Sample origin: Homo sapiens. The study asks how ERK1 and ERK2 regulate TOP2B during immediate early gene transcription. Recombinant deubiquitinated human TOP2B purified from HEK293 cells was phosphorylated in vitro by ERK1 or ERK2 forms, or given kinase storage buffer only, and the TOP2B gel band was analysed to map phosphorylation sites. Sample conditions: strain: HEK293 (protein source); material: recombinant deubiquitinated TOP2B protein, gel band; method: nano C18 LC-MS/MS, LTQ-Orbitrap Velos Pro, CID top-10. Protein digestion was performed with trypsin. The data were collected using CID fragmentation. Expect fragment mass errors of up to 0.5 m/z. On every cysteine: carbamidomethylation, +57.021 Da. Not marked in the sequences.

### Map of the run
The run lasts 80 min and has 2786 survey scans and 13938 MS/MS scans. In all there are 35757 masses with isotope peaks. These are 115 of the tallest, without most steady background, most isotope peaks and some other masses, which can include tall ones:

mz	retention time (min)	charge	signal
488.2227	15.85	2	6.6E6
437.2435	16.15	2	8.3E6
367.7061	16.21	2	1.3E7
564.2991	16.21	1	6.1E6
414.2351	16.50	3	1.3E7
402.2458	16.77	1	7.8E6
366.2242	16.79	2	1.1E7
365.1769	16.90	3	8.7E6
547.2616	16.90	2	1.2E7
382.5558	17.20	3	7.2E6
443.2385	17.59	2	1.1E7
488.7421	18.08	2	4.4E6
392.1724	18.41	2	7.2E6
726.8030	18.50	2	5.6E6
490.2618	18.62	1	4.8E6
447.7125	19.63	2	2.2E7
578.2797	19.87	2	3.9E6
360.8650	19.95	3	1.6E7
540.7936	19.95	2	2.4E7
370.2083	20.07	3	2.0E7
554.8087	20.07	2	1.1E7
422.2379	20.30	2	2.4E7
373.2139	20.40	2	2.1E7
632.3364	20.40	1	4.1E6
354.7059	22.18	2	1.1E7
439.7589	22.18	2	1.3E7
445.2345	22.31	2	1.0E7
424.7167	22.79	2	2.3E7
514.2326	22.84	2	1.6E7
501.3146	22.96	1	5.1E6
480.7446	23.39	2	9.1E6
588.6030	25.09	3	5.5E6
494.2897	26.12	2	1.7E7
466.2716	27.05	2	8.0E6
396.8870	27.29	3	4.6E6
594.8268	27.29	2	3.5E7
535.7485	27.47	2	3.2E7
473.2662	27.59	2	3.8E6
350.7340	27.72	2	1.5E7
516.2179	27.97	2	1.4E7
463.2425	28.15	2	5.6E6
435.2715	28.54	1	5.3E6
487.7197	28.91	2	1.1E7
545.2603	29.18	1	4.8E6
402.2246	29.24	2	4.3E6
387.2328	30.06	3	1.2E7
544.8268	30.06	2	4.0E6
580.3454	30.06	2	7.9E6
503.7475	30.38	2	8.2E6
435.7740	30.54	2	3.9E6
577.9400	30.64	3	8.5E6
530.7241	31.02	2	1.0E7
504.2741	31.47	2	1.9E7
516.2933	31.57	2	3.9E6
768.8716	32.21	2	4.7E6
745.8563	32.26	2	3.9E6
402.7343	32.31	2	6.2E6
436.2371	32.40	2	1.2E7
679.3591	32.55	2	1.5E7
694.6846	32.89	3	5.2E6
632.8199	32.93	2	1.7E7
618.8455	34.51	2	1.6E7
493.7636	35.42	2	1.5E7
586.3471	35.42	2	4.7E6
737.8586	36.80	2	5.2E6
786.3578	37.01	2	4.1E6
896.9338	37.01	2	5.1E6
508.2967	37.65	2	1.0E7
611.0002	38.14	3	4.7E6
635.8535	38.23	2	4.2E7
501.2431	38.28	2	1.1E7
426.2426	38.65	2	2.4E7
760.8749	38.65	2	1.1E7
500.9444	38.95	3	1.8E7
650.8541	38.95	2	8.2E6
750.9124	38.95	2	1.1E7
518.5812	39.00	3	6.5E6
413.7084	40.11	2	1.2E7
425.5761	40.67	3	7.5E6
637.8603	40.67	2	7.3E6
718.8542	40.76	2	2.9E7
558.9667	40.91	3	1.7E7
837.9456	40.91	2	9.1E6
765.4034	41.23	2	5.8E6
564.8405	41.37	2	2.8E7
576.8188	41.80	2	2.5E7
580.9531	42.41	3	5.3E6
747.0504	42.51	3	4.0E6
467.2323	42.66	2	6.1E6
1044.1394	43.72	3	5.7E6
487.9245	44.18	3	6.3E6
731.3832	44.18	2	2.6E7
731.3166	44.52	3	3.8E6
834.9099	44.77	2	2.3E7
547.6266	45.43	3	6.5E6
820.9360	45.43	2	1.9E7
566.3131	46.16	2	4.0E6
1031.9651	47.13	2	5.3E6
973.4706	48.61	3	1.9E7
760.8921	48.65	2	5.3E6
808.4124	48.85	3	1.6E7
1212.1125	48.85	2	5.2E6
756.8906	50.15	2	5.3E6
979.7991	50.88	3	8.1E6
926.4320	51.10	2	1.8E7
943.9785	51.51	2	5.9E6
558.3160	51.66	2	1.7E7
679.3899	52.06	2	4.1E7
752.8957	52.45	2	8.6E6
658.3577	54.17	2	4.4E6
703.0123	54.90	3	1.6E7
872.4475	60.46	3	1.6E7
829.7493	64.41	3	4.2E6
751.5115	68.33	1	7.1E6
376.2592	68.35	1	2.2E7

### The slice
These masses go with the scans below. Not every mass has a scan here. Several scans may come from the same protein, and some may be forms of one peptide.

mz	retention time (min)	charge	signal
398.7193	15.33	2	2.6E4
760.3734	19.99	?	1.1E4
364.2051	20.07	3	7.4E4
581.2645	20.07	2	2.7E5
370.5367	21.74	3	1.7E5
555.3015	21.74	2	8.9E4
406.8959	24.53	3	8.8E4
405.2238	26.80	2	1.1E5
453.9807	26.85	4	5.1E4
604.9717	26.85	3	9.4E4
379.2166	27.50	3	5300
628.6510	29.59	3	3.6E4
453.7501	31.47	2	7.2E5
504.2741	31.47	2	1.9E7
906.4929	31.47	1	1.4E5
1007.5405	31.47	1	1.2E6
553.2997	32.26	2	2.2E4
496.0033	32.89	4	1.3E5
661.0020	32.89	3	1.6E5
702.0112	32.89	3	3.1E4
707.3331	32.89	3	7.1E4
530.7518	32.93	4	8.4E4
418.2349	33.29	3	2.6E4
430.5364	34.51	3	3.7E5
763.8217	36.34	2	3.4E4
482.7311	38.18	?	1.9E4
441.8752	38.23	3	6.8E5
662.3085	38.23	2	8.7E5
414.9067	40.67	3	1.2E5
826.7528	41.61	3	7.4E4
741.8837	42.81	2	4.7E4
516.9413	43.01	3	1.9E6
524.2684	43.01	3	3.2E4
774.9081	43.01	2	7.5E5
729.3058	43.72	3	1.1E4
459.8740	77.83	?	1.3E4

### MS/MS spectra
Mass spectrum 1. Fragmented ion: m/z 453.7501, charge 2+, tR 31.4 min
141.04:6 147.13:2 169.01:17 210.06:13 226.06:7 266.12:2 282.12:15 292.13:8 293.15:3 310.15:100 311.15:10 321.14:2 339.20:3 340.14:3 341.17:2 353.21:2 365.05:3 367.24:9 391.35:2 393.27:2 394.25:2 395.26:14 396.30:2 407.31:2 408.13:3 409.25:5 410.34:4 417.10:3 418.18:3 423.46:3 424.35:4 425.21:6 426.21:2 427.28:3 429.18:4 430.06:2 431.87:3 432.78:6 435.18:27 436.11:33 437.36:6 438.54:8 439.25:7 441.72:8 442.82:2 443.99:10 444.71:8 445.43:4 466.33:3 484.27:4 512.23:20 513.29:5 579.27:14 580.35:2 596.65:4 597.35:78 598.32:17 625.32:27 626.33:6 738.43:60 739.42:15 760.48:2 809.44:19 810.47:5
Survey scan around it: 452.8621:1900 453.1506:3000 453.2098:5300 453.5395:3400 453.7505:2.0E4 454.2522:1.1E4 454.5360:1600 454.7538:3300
Peak labels: 147.13: y1; 310.15: y2; 425.21: y3; 512.23: y4; 625.32: y5; 738.43: y6; 809.44: y7; 169.01: b2; 282.12: b3; 395.26: b4; 597.35: b6; 760.48: b7; 292.13: y2-H2O; 408.13: y3-NH3; 579.27: b6-H2O; 141.04: a2; 367.24: a4; 444.71: precursor-H2O^2; 396.30: b4 iso1; 426.21: y3 iso1; 513.29: y4 iso1; 580.35: b6-H2O iso1; 598.32: b6 iso1; 626.33: y5 iso1; 739.42: y6 iso1; 810.47: y7 iso1
Assignment: PALISDYK
Match confidence: high, 99%
Lower-ranked matches: none in contention

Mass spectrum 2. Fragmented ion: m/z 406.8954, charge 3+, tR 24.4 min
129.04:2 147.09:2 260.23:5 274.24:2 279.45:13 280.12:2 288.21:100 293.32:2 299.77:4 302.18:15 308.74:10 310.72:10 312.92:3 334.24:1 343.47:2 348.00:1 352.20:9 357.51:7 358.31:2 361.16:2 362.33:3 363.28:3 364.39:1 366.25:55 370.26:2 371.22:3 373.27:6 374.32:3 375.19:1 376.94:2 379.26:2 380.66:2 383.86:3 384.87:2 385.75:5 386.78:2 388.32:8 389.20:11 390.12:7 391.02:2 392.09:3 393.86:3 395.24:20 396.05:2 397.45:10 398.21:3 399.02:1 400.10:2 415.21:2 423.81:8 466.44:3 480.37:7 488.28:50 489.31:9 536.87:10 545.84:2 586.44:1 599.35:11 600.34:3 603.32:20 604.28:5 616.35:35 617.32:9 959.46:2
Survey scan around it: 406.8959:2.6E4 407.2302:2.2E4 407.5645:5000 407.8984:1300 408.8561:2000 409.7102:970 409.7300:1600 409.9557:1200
Peak labels: 260.23: y2; 373.27: y3; 488.28: y4; 616.35: y5; 308.74: y5^2; 603.32: b5; 302.18: b5^2; 366.25: b6^2; 423.81: b7^2; 959.46: b8; 480.37: b8^2; 129.04: y1-H2O; 599.35: y5-NH3; 299.77: y5-H2O^2; 536.87: b9^2 or y9-H2O^2; 489.31: y4 iso1; 600.34: y5-NH3 iso1; 604.28: b5 iso1; 617.32: y5 iso1
Assignment: KYET[Dehydrated]VQDILK
Match confidence: low, 50%
Lower-ranked matches: KYE[Dehydrated]TVQDILK [very low, 35%]

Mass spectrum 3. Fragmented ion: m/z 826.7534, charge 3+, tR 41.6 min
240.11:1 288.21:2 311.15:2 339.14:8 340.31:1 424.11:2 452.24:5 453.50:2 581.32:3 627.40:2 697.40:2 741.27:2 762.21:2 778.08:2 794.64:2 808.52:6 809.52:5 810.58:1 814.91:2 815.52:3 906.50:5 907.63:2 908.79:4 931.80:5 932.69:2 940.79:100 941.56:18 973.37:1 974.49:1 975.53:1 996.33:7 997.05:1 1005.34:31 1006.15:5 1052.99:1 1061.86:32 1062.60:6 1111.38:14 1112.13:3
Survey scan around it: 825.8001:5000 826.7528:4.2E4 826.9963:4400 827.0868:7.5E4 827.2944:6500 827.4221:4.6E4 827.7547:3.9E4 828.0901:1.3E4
Peak labels: 906.50: y8; 940.79: y17^2; 1005.34: y18^2; 1061.86: y19^2; 1111.38: y20^2; 339.14: b3-H2O; 452.24: b4-H2O; 581.32: b5-H2O; 907.63: y8 iso1
Assignment: EQVLEPM[Oxidation]LNGTDKTPALISDYK
Match confidence: fairly high, 90%
Lower-ranked matches: none in contention

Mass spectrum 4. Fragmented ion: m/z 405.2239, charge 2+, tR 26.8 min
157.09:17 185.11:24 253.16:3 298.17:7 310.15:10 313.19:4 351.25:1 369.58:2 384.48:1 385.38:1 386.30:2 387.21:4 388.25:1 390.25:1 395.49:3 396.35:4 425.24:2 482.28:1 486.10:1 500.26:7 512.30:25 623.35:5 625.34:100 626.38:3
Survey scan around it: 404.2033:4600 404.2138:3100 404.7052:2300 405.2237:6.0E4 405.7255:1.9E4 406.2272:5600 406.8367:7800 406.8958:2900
Compared with scan 1, this peptide measures about 97.05 Da lighter. Shared peaks include scan 1's y2, y3, y4 and y5. Shifted by that mass: scan 1's b3 to 185.11 (b2 here), b4 to 298.17 (b3 here), b6 to 500.26 (b5 here).
Peak labels: 310.15: y2; 425.24: y3; 512.30: y4; 625.34: y5; 313.19: y5^2; 185.11: b2; 298.17: b3; 500.26: b5; 482.28: b5-H2O; 157.09: a2; 396.35: precursor-H2O^2; 626.38: y5 iso1
Assignment: ALISDYK
Match confidence: high, 99%
Lower-ranked matches: none in contention

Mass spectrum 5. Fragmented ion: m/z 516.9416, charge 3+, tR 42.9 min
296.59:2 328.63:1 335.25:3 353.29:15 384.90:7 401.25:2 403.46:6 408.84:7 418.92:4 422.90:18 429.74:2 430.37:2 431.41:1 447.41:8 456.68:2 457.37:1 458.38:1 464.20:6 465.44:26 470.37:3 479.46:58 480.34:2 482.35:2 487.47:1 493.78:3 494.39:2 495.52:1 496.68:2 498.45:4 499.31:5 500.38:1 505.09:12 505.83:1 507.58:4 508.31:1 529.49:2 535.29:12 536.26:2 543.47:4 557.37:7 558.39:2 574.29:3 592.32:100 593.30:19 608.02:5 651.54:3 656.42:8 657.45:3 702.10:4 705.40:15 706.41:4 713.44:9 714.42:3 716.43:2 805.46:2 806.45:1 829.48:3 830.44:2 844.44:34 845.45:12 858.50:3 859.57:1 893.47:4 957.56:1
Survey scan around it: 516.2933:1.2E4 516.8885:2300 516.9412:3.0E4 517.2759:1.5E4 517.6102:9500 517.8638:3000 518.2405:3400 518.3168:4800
Peak labels: 335.25: y3; 464.20: y4; 535.29: y5; 592.32: y6; 705.40: y7; 353.29: y7^2; 418.92: y8^2; 893.47: y9; 496.68: y10^2; 557.37: b4; 656.42: b5; 713.44: b6; 844.44: b7; 422.90: b7^2; 957.56: b8; 479.46: b8^2; 543.47: b10^2; 608.02: b11^2; 651.54: b12^2; 574.29: y6-H2O; 536.26: y5 iso1; 558.39: b4 iso1; 593.30: y6 iso1; 657.45: b5 iso1; 706.41: y7 iso1; 714.42: b6 iso1; 845.45: b7 iso1
Assignment: KEWLVGMLGAESTK
Match confidence: high, 99%
Lower-ranked matches: none in contention

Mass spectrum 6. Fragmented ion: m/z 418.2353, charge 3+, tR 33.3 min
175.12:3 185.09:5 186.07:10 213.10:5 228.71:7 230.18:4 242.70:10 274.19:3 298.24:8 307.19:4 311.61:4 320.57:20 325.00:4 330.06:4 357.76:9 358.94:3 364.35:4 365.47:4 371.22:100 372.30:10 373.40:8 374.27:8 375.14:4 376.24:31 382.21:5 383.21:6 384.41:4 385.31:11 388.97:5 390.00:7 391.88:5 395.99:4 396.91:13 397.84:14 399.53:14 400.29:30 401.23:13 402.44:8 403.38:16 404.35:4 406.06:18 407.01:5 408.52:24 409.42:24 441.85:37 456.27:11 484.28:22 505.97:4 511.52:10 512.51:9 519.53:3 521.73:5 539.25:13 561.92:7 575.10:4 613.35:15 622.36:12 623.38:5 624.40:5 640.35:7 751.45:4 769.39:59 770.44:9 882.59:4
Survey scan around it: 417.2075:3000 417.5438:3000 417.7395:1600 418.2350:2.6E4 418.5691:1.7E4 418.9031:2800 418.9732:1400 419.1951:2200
Peak labels: 175.12: y1; 274.19: y2; 371.22: y3; 186.07: y3^2; 484.28: y4; 242.70: y4^2; 613.35: y5; 307.19: y5^2; 357.76: y6^2; 519.53: y9^2; 539.25: b5; 640.35: b6; 320.57: b6^2; 769.39: b7; 385.31: b7^2; 441.85: b8^2; 376.24: b7-H2O^2; 372.30: y3 iso1; 770.44: b7 iso1
Assignment: NTVE[Dehydrated]ITELPVR
Match confidence: low, 60%
Lower-ranked matches: NT[Dehydrated]VEITELPVR [very low, 25%]

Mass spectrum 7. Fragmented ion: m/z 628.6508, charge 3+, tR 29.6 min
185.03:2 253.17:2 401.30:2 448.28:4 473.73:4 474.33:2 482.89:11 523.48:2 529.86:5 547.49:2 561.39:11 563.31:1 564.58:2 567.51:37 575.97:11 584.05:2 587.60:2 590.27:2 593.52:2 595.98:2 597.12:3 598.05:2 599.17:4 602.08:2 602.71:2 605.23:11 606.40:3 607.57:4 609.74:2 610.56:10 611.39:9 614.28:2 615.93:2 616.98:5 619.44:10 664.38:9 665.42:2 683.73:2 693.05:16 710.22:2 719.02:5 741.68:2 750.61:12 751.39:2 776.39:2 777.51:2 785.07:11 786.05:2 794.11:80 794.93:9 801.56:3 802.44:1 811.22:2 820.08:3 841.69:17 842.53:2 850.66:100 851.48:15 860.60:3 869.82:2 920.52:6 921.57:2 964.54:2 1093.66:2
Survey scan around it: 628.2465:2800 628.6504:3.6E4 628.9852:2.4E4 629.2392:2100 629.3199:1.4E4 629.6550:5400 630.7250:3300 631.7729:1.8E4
Peak labels: 448.28: y4; 664.38: y6; 801.56: y7; 964.54: y8; 482.89: y8^2; 1093.66: y9; 547.49: y9^2; 693.05: y11^2; 750.61: y12^2; 794.11: y13^2; 850.66: y14^2; 567.51: y14^3; 605.23: y15^3; 185.03: b2; 920.52: b8; 719.02: b12^2; 820.08: b14^2; 785.07: y13-H2O^2; 841.69: y14-H2O^2; 860.60: b15-H2O^2; 665.42: y6 iso1; 802.44: y7 iso1; 921.57: b8 iso1
Assignment: ALISDYKEYHTDTTVK
Match confidence: high, 99%
Lower-ranked matches: none in contention

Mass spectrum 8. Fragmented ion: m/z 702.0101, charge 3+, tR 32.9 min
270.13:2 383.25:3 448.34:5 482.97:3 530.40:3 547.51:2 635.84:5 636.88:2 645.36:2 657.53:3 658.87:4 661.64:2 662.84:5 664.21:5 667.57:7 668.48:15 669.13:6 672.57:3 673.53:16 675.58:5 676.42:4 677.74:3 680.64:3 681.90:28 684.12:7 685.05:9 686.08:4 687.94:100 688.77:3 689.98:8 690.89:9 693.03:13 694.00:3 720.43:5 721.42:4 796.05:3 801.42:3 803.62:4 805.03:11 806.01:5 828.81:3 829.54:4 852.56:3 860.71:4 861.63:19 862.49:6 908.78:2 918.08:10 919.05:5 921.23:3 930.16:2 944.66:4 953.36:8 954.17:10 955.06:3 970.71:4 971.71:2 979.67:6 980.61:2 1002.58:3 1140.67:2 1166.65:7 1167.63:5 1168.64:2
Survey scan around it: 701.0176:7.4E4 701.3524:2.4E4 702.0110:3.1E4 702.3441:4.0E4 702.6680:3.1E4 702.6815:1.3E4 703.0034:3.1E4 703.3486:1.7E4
Against scan 7, this peptide measures about 220.08 Da heavier. Shared peaks include scan 7's y4, y7 and y11^2. Shifted by that mass, divided by the ion's charge: that scan's b8 to 1140.67 (b10 here), b14^2 to 930.16 (b16^2 here).
Peak labels: 448.34: y4; 801.42: y7; 693.03: y11^2; 805.03: y13^2; 861.63: y14^2; 918.08: y15^2; 953.36: y16^2; 668.48: y17^3; 270.13: b3; 383.25: b4; 720.43: b7; 1140.67: b10; 930.16: b16^2; 979.67: b17^2
Assignment: TPALISDYKEYHTDTTVK plus a sodium ion in place of a proton (+21.982 Da), site not determined
Match confidence: fairly high, 90%
Lower-ranked matches: none in contention

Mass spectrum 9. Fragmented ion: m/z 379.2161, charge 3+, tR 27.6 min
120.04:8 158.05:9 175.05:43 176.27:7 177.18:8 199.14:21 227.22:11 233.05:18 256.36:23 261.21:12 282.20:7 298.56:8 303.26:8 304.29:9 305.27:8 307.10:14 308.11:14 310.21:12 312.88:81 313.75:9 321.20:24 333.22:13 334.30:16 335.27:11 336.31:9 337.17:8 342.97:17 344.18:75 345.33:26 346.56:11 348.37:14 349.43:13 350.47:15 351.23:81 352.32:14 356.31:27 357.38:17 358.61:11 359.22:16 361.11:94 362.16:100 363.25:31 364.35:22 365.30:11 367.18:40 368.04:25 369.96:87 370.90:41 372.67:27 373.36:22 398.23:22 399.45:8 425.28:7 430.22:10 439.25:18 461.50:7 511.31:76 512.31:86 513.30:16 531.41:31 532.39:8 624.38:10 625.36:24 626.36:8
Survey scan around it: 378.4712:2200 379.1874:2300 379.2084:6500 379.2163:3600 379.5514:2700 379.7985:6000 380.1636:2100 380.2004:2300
Relative to scan 1, this peptide measures about 229.14 Da heavier. Recurring here: that scan's y2, y3, y4 and y5. Moved by the same mass: that scan's b2 to 398.23 (b4 here), b3 to 511.31 (b5 here), b4 to 624.38 (b6 here).
Peak labels: 310.21: y2; 425.28: y3; 512.31: y4; 625.36: y5; 369.96: y6^2; 398.23: b4; 511.31: b5; 256.36: b5^2; 624.38: b6; 312.88: b6^2; 356.31: b7^2; 373.36: precursor-H2O^3; 513.30: y4 iso1; 626.36: y5 iso1
Assignment: KTPALISDYK
Match confidence: fairly high, 90%
Lower-ranked matches: none in contention

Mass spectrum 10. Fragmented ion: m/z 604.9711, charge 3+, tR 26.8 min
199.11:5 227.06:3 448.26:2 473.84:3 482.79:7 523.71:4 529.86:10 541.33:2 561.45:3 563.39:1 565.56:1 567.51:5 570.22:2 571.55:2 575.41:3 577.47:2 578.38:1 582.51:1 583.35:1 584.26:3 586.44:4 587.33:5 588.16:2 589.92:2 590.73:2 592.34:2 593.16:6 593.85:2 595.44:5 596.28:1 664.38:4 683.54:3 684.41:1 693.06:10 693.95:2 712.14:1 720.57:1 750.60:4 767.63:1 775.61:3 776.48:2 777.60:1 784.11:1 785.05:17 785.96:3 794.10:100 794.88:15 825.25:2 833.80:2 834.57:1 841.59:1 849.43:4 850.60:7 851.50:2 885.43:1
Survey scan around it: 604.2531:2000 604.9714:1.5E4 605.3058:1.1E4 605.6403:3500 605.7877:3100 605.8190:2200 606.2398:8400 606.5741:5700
Relative to scan 7, this peptide measures about 71.04 Da lighter. Shared peaks include scan 7's y6, y8^2, y11^2, y12^2, y13^2 and y14^2. Moved by the same mass, divided by the ion's charge: scan 7's b8 to 849.43 (b7 here), b12^2 to 683.54 (b11^2 here).
Peak labels: 664.38: y6; 482.79: y8^2; 693.06: y11^2; 750.60: y12^2; 794.10: y13^2; 529.86: y13^3; 850.60: y14^2; 227.06: b2; 592.34: b5; 849.43: b7; 575.41: b9^2; 683.54: b11^2; 199.11: a2
Assignment: LISDYKEYHTDTTVK
Match confidence: high, 99%
Lower-ranked matches: none in contention

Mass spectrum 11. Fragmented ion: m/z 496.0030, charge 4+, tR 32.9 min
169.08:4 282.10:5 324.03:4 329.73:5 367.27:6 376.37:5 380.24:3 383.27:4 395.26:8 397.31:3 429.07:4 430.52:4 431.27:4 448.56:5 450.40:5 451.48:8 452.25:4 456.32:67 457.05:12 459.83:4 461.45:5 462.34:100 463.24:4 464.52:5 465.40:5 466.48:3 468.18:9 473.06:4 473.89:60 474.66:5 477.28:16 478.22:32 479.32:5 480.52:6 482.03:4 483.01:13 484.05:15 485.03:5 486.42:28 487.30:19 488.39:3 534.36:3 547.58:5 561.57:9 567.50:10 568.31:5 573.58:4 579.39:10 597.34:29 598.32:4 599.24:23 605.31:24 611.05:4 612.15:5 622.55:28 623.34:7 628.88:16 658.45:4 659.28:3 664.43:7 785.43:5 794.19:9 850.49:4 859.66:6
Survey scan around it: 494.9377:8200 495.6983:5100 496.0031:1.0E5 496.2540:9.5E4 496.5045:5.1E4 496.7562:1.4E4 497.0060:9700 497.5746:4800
Compared with scan 7, this peptide measures about 97.05 Da heavier. Shared peaks include scan 7's y6, y8^2, y13^2, y14^2, y14^3 and y15^3.
Peak labels: 664.43: y6; 483.01: y8^2; 462.34: y11^3; 794.19: y13^2; 850.49: y14^2; 567.50: y14^3; 605.31: y15^3; 628.88: y16^3; 169.08: b2; 395.26: b4; 597.34: b6; 473.89: b12^3 or y8-H2O^2; 579.39: b6-H2O or b15^3; 598.32: b6 iso1
Assignment: PALISDYKEYHTDTTVK
Match confidence: high, 99%
Lower-ranked matches: none in contention

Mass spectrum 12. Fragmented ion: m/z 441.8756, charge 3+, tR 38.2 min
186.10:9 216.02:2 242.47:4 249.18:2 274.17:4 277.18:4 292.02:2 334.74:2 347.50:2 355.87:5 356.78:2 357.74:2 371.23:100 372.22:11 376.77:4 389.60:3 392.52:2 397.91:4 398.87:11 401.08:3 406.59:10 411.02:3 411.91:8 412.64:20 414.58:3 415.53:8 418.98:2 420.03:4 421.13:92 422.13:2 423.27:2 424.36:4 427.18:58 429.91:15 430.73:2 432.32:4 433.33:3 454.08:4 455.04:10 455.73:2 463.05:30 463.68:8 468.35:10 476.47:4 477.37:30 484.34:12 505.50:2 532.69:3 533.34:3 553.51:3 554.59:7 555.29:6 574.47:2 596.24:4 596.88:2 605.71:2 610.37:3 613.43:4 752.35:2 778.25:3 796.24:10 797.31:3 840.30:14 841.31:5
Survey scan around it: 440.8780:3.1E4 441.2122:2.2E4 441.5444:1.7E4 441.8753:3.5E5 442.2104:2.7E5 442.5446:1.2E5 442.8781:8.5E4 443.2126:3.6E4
Peak labels: 274.17: y2; 371.23: y3; 186.10: y3^2; 484.34: y4; 613.43: y5; 216.02: b2; 840.30: b7; 421.13: b7^2; 477.37: b8^2; 411.91: b7-H2O^2; 468.35: b8-H2O^2; 372.22: y3 iso1; 841.31: b7 iso1
Assignment: NTVEITELPVR plus an iron(III) ion in place of three protons (+52.911 Da), site not determined
Match confidence: fairly high, 90%
Lower-ranked matches: none in contention

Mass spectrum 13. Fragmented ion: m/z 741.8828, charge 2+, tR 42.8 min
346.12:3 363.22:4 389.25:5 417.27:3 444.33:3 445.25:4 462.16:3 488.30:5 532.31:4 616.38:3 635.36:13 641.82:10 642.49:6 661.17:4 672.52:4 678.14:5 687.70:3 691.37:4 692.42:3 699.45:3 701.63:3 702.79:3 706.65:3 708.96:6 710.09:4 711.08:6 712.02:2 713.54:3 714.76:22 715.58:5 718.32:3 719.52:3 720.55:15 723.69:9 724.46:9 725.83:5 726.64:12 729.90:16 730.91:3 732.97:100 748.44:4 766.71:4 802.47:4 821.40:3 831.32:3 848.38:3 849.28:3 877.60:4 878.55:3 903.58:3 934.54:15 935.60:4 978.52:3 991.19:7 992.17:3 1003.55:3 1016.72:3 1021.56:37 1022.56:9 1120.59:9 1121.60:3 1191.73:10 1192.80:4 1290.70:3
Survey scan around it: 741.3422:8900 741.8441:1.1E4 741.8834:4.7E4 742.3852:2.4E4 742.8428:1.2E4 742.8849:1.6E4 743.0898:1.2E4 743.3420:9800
Peak labels: 389.25: y3; 488.30: y4; 635.36: y5; 748.44: y6; 877.60: y7; 934.54: y8; 1021.56: y9; 1120.59: y10; 1191.73: y11; 363.22: b3; 462.16: b4; 848.38: b8; 1003.55: y9-H2O; 346.12: b3-NH3; 444.33: b4-H2O; 445.25: b4-NH3; 532.31: b5-NH3; 718.32: b7-NH3; 831.32: b8-NH3; 978.52: b9-NH3; 1290.70: b12-H2O; 732.97: precursor-H2O^2; 935.60: y8 iso1; 1022.56: y9 iso1; 1121.60: y10 iso1; 1192.80: y11 iso1
Assignment: QYAVSGEIFVVDR
Match confidence: high, 99%
Lower-ranked matches: none in contention

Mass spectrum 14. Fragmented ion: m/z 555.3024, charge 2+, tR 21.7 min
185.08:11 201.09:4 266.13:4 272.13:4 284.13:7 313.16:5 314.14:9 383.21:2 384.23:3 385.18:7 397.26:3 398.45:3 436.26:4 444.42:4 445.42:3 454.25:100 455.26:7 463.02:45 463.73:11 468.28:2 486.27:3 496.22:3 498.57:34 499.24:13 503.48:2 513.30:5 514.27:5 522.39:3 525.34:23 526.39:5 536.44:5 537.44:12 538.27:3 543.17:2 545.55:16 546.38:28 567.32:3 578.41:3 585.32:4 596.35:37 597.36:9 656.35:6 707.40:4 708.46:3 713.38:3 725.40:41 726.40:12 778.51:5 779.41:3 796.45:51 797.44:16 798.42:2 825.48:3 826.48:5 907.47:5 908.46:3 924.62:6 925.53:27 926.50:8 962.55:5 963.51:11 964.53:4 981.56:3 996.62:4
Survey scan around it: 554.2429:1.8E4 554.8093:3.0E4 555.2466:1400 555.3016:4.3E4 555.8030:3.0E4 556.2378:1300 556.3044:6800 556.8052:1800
Peak labels: 284.13: y2; 397.26: y3; 454.25: y4; 525.34: y5; 596.35: y6; 725.40: y7; 796.45: y8; 925.53: y9; 463.02: y9^2; 996.62: y10; 498.57: y10^2; 185.08: b2; 314.14: b3; 385.18: b4; 514.27: b5; 585.32: b6; 656.35: b7; 713.38: b8; 826.48: b9; 963.51: b10; 266.13: y2-H2O; 436.26: y4-H2O; 707.40: y7-H2O; 778.51: y8-H2O; 907.47: y9-H2O; 496.22: b5-H2O; 567.32: b6-H2O; 486.27: a5; 546.38: precursor-H2O^2; 455.26: y4 iso1; 526.39: y5 iso1; 597.36: y6 iso1; 726.40: y7 iso1; 797.44: y8 iso1; 926.50: y9 iso1; 964.53: b10 iso1
Assignment: LAQ[Deamidated]AEAAGLHK
Match confidence: high, 99%
Lower-ranked matches: none in contention

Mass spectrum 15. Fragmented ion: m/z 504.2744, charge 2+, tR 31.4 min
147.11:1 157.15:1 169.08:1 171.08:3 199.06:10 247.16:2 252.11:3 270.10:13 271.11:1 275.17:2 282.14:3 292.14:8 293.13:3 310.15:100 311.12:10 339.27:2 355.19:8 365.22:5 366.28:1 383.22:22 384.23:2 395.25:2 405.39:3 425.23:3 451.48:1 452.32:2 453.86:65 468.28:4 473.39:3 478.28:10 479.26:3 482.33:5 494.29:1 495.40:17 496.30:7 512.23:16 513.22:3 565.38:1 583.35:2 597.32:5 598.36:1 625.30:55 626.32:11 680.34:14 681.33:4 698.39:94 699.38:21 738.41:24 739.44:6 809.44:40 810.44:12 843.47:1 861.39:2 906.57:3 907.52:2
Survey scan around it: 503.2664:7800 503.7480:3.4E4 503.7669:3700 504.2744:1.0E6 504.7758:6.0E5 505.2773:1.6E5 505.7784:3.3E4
Compared with scan 1, the neutral mass is about 101.05 Da heavier. The two peak together, so the shorter may have broken off the longer in the ion source. Recurring here: that scan's y1, y2, y3, y4, y5, y6 and y7. Shifted by that mass: that scan's b2 to 270.10 (b3 here), b3 to 383.22 (b4 here), b6 to 698.39 (b7 here), b7 to 861.39 (b8 here).
Peak labels: 147.11: y1; 310.15: y2; 425.23: y3; 512.23: y4; 625.30: y5; 738.41: y6; 809.44: y7; 405.39: y7^2; 906.57: y8; 453.86: y8^2; 199.06: b2; 270.10: b3; 383.22: b4; 583.35: b6; 698.39: b7; 861.39: b8; 292.14: y2-H2O; 252.11: b3-H2O; 365.22: b4-H2O; 478.28: b5-H2O; 680.34: b7-H2O; 171.08: a2; 355.19: a4; 468.28: a5; 495.40: precursor-H2O^2; 366.28: b4-H2O iso1; 384.23: b4 iso1; 479.26: b5-H2O iso1; 513.22: y4 iso1; 626.32: y5 iso1; 681.33: b7-H2O iso1; 699.38: b7 iso1; 739.44: y6 iso1; 810.44: y7 iso1; 907.52: y8 iso1
Assignment: TPALISDYK
Match confidence: high, 99%
Lower-ranked matches: none in contention

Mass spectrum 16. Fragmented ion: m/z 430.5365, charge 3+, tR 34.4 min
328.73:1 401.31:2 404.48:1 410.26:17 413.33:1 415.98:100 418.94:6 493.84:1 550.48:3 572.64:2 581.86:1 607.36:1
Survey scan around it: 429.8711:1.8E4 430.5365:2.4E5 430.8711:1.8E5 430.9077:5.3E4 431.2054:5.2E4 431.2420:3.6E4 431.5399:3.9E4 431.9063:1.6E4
Peak labels: -
Assignment: no peptide assigned

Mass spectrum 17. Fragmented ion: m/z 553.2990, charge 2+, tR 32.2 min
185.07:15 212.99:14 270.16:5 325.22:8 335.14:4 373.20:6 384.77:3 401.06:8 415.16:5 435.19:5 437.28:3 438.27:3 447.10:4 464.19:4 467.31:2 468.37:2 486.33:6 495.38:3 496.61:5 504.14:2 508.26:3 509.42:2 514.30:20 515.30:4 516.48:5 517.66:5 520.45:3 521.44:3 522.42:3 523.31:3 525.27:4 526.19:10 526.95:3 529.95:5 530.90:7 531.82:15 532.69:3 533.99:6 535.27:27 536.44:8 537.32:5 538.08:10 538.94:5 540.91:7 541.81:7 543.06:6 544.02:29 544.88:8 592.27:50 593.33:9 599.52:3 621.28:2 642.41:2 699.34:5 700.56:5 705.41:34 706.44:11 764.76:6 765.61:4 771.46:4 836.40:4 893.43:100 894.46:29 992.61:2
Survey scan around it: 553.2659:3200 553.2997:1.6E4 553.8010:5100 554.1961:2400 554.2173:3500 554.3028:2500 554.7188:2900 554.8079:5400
Relative to scan 5, this peptide measures about 443.22 Da lighter. Recurring here: scan 5's y3, y4, y5, y6, y7 and y9. Shifted by that mass: scan 5's b5 to 212.99 (b2 here), b6 to 270.16 (b3 here), b7 to 401.06 (b4 here), b8 to 514.30 (b5 here).
Peak labels: 335.14: y3; 464.19: y4; 535.27: y5; 592.27: y6; 705.41: y7; 836.40: y8; 893.43: y9; 212.99: b2; 270.16: b3; 401.06: b4; 514.30: b5; 642.41: b7; 771.46: b8; 185.07: a2; 373.20: a4; 486.33: a5; 515.30: b5 iso1; 536.44: y5 iso1; 593.33: y6 iso1; 706.44: y7 iso1; 894.46: y9 iso1
Assignment: LVGMLGAESTK
Match confidence: high, 99%
Lower-ranked matches: none in contention

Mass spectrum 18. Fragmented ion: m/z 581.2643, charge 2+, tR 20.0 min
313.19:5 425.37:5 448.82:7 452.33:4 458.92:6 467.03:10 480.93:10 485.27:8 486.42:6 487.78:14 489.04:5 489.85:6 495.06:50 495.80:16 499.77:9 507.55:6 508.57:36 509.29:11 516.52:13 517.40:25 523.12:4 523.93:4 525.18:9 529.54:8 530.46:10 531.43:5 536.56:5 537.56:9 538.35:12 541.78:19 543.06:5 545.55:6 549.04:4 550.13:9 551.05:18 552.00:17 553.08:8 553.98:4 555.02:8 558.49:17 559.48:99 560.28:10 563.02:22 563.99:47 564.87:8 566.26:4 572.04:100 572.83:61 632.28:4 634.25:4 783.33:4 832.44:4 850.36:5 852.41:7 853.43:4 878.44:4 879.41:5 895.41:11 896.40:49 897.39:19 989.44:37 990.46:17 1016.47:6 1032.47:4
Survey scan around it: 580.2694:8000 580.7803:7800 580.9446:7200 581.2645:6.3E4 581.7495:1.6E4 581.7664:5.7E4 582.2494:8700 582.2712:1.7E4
Peak labels: -
Assignment: no confident match

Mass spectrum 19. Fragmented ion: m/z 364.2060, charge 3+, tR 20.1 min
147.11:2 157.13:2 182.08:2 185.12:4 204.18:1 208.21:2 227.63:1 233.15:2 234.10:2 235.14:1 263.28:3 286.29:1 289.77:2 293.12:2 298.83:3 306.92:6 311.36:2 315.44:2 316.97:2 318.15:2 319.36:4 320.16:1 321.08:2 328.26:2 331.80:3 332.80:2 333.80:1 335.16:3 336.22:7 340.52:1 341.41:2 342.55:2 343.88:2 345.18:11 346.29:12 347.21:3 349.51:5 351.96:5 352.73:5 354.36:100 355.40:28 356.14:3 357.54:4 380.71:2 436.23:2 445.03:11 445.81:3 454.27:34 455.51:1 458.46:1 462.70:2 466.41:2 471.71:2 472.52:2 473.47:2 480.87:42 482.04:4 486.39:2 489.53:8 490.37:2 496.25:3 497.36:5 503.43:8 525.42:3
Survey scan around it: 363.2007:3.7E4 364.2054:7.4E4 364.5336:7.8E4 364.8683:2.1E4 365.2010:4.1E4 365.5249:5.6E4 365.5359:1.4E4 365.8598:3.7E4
Compared with scan 14, the neutral mass is about 18.99 Da lighter. The peaks in common include that scan's b2, y4 and y5.
Peak labels: 454.27: y4; 525.42: y5; 354.36: y7^2; 185.12: b2; 345.18: y7-H2O^2; 445.03: y9-H2O^2
Assignment: LAQAE[Dehydrated]AAGLHK
Match confidence: medium, 80%
Lower-ranked matches: none in contention

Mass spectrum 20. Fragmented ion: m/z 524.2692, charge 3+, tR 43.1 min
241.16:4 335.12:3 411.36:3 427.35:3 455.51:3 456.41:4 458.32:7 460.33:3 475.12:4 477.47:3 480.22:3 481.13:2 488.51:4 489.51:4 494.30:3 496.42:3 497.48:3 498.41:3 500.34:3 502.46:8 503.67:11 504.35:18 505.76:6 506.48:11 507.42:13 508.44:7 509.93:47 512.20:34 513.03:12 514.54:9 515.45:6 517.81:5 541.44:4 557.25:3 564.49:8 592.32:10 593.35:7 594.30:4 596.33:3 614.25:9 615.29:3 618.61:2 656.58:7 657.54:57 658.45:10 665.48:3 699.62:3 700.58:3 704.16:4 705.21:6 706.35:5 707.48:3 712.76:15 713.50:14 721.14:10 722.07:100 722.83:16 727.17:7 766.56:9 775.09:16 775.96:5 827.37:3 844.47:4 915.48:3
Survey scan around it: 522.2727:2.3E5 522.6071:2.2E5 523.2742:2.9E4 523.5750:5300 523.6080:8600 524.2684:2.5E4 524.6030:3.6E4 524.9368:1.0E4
Against scan 5, the neutral mass is about 21.98 Da heavier. Recurring here: scan 5's b5, b6, b7 and y3. Shifted by that mass: that scan's y6 to 614.25, y9 to 915.48.
Peak labels: 335.12: y3; 614.25: y6; 915.48: y9; 458.32: y9^2; 564.49: y11^2; 657.54: y12^2; 722.07: y13^2; 656.58: b5; 713.50: b6; 844.47: b7; 596.33: y6-H2O; 712.76: b13^2 or y13-H2O^2; 615.29: y6 iso1
Assignment: KEWLVGMLGAESTK + a sodium ion in place of a proton (+21.982 Da) (site open)
Match confidence: fairly high, 90%
Lower-ranked matches: none in contention

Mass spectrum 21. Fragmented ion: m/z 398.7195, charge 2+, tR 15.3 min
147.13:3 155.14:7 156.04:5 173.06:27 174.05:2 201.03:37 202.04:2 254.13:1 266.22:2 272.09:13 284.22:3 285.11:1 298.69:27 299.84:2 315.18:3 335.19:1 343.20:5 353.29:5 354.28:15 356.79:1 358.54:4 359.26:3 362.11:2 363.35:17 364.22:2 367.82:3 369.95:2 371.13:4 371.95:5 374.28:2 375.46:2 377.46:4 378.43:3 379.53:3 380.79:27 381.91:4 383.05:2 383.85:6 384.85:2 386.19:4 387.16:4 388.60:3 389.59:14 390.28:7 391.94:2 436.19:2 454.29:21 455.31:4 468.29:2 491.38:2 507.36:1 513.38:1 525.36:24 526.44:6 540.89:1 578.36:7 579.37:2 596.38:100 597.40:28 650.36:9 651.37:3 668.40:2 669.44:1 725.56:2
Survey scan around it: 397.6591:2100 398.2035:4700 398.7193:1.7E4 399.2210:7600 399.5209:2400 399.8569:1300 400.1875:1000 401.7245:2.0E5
Compared with scan 14, the neutral mass is about 313.17 Da lighter. Shared peaks include that scan's y2, y4, y5 and y6. Shifted by that mass: scan 14's b5 to 201.03 (b2 here), b6 to 272.09 (b3 here), b7 to 343.20 (b4 here), b10 to 650.36 (b7 here).
Peak labels: 147.13: y1; 284.22: y2; 454.29: y4; 525.36: y5; 596.38: y6; 298.69: y6^2; 363.35: y7^2; 201.03: b2; 272.09: b3; 343.20: b4; 650.36: b7; 578.36: y6-H2O; 354.28: y7-H2O^2; 173.06: a2; 315.18: a4; 389.59: precursor-H2O^2; 455.31: y4 iso1; 526.44: y5 iso1; 597.40: y6 iso1; 651.37: b7 iso1
Assignment: AEAAGLHK
Match confidence: high, 99%
Lower-ranked matches: none in contention

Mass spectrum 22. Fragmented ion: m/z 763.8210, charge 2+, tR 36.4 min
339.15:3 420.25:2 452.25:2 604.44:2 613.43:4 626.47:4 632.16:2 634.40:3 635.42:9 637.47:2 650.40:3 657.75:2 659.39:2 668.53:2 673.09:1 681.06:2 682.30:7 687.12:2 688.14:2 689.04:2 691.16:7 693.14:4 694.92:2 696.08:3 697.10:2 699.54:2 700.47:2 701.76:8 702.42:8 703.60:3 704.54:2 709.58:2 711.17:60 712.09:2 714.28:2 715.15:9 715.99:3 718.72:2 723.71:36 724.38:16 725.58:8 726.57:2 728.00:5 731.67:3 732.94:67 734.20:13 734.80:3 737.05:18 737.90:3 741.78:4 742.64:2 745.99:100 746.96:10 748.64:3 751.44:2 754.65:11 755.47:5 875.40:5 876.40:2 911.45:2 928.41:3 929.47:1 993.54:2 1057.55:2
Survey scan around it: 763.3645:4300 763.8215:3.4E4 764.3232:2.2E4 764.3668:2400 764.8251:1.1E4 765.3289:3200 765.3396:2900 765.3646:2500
Peak labels: -
Assignment: not identified

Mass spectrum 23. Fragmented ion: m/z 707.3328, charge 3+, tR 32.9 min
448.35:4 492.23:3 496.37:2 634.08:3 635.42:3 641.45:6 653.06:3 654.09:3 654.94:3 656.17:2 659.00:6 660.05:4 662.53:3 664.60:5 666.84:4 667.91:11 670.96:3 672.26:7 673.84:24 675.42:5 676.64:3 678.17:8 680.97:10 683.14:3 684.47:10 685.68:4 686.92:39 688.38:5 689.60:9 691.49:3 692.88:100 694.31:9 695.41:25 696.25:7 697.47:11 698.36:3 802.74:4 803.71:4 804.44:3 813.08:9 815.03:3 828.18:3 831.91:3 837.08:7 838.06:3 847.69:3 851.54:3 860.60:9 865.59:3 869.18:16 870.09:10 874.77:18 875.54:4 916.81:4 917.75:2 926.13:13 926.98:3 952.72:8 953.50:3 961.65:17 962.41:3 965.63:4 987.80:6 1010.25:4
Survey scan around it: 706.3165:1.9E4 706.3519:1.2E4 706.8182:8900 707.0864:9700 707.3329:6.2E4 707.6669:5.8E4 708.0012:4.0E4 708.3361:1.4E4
Relative to scan 8, the neutral mass is about 15.97 Da heavier. The peaks in common include scan 8's y4 and y11^2. Shifted by that mass, divided by the ion's charge: scan 8's y13^2 to 813.08, y15^2 to 926.13, y16^2 to 961.65, y17^3 to 673.84.
Peak labels: 448.35: y4; 692.88: y11^2; 813.08: y13^2; 926.13: y15^2; 961.65: y16^2; 673.84: y17^3; 496.37: b5; 860.60: y14-H2O^2
Assignment: TPALISDYKEYHTDTTVK and a calcium ion in place of two protons (+37.947 Da), position not fixed by the fragments
Match confidence: fairly high, 90%
Lower-ranked matches: none in contention

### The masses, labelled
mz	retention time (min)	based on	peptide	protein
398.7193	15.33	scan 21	AEAAGLHK	TOP2B
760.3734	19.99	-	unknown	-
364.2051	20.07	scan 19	LAQAE[Dehydrated]AAGLHK (uncertain)	TOP2B, if the peptide is right
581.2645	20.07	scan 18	unknown	-
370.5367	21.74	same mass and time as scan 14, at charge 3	LAQ[Deamidated]AEAAGLHK	TOP2B
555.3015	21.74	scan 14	LAQ[Deamidated]AEAAGLHK	TOP2B
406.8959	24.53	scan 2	KYET[Dehydrated]VQDILK (site uncertain)	TOP2B
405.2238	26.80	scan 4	ALISDYK	TOP2B
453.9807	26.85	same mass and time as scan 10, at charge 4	LISDYKEYHTDTTVK	TOP2B
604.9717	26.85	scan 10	LISDYKEYHTDTTVK	TOP2B
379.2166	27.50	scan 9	KTPALISDYK	TOP2B
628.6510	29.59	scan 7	ALISDYKEYHTDTTVK	TOP2B
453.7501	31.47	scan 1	PALISDYK	TOP2B
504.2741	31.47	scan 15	TPALISDYK	TOP2B
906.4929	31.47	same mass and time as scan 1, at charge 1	PALISDYK	TOP2B
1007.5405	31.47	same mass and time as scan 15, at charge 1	TPALISDYK	TOP2B
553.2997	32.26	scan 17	LVGMLGAESTK	TOP2B
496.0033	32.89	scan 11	PALISDYKEYHTDTTVK	TOP2B
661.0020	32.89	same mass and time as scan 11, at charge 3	PALISDYKEYHTDTTVK	TOP2B
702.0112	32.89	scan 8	TPALISDYKEYHTDTTVK plus a sodium ion in place of a proton (+21.982 Da), site not determined	TOP2B
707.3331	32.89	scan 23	TPALISDYKEYHTDTTVK with a calcium ion in place of two protons (+37.947 Da) (unlocalised)	TOP2B
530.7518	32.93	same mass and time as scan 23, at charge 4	TPALISDYKEYHTDTTVK + a calcium ion in place of two protons (+37.947 Da) (site open)	TOP2B
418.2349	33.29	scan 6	NTVE[Dehydrated]ITELPVR (site uncertain)	TOP2B
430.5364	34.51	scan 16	unknown	-
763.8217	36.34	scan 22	unknown	-
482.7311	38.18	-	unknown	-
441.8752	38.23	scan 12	NTVEITELPVR with an iron(III) ion in place of three protons (+52.911 Da) (unlocalised)	TOP2B
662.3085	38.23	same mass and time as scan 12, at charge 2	NTVEITELPVR plus an iron(III) ion in place of three protons (+52.911 Da), site not determined	TOP2B
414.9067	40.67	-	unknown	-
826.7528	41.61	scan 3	EQVLEPM[Oxidation]LNGTDKTPALISDYK	TOP2B
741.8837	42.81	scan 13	QYAVSGEIFVVDR	TOP2B
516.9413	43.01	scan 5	KEWLVGMLGAESTK	TOP2B
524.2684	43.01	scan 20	KEWLVGMLGAESTK + a sodium ion in place of a proton (+21.982 Da) (site open)	TOP2B
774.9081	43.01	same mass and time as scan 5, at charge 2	KEWLVGMLGAESTK	TOP2B
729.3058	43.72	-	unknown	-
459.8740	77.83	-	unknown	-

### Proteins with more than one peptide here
- Scans 1, 2, 3, 4, 5, 6, 7, 8, 9, 10, 11, 12, 13, 14, 15, 17, 20, 21 and 23: 16 peptides of DNA topoisomerase 2-beta (TOP2B, Q02880). These scans cover residues 927-950, 958-988, 998-1008, 1032-1041 and 1055-1068 of its 1626 residues. Scan 19 may belong here too.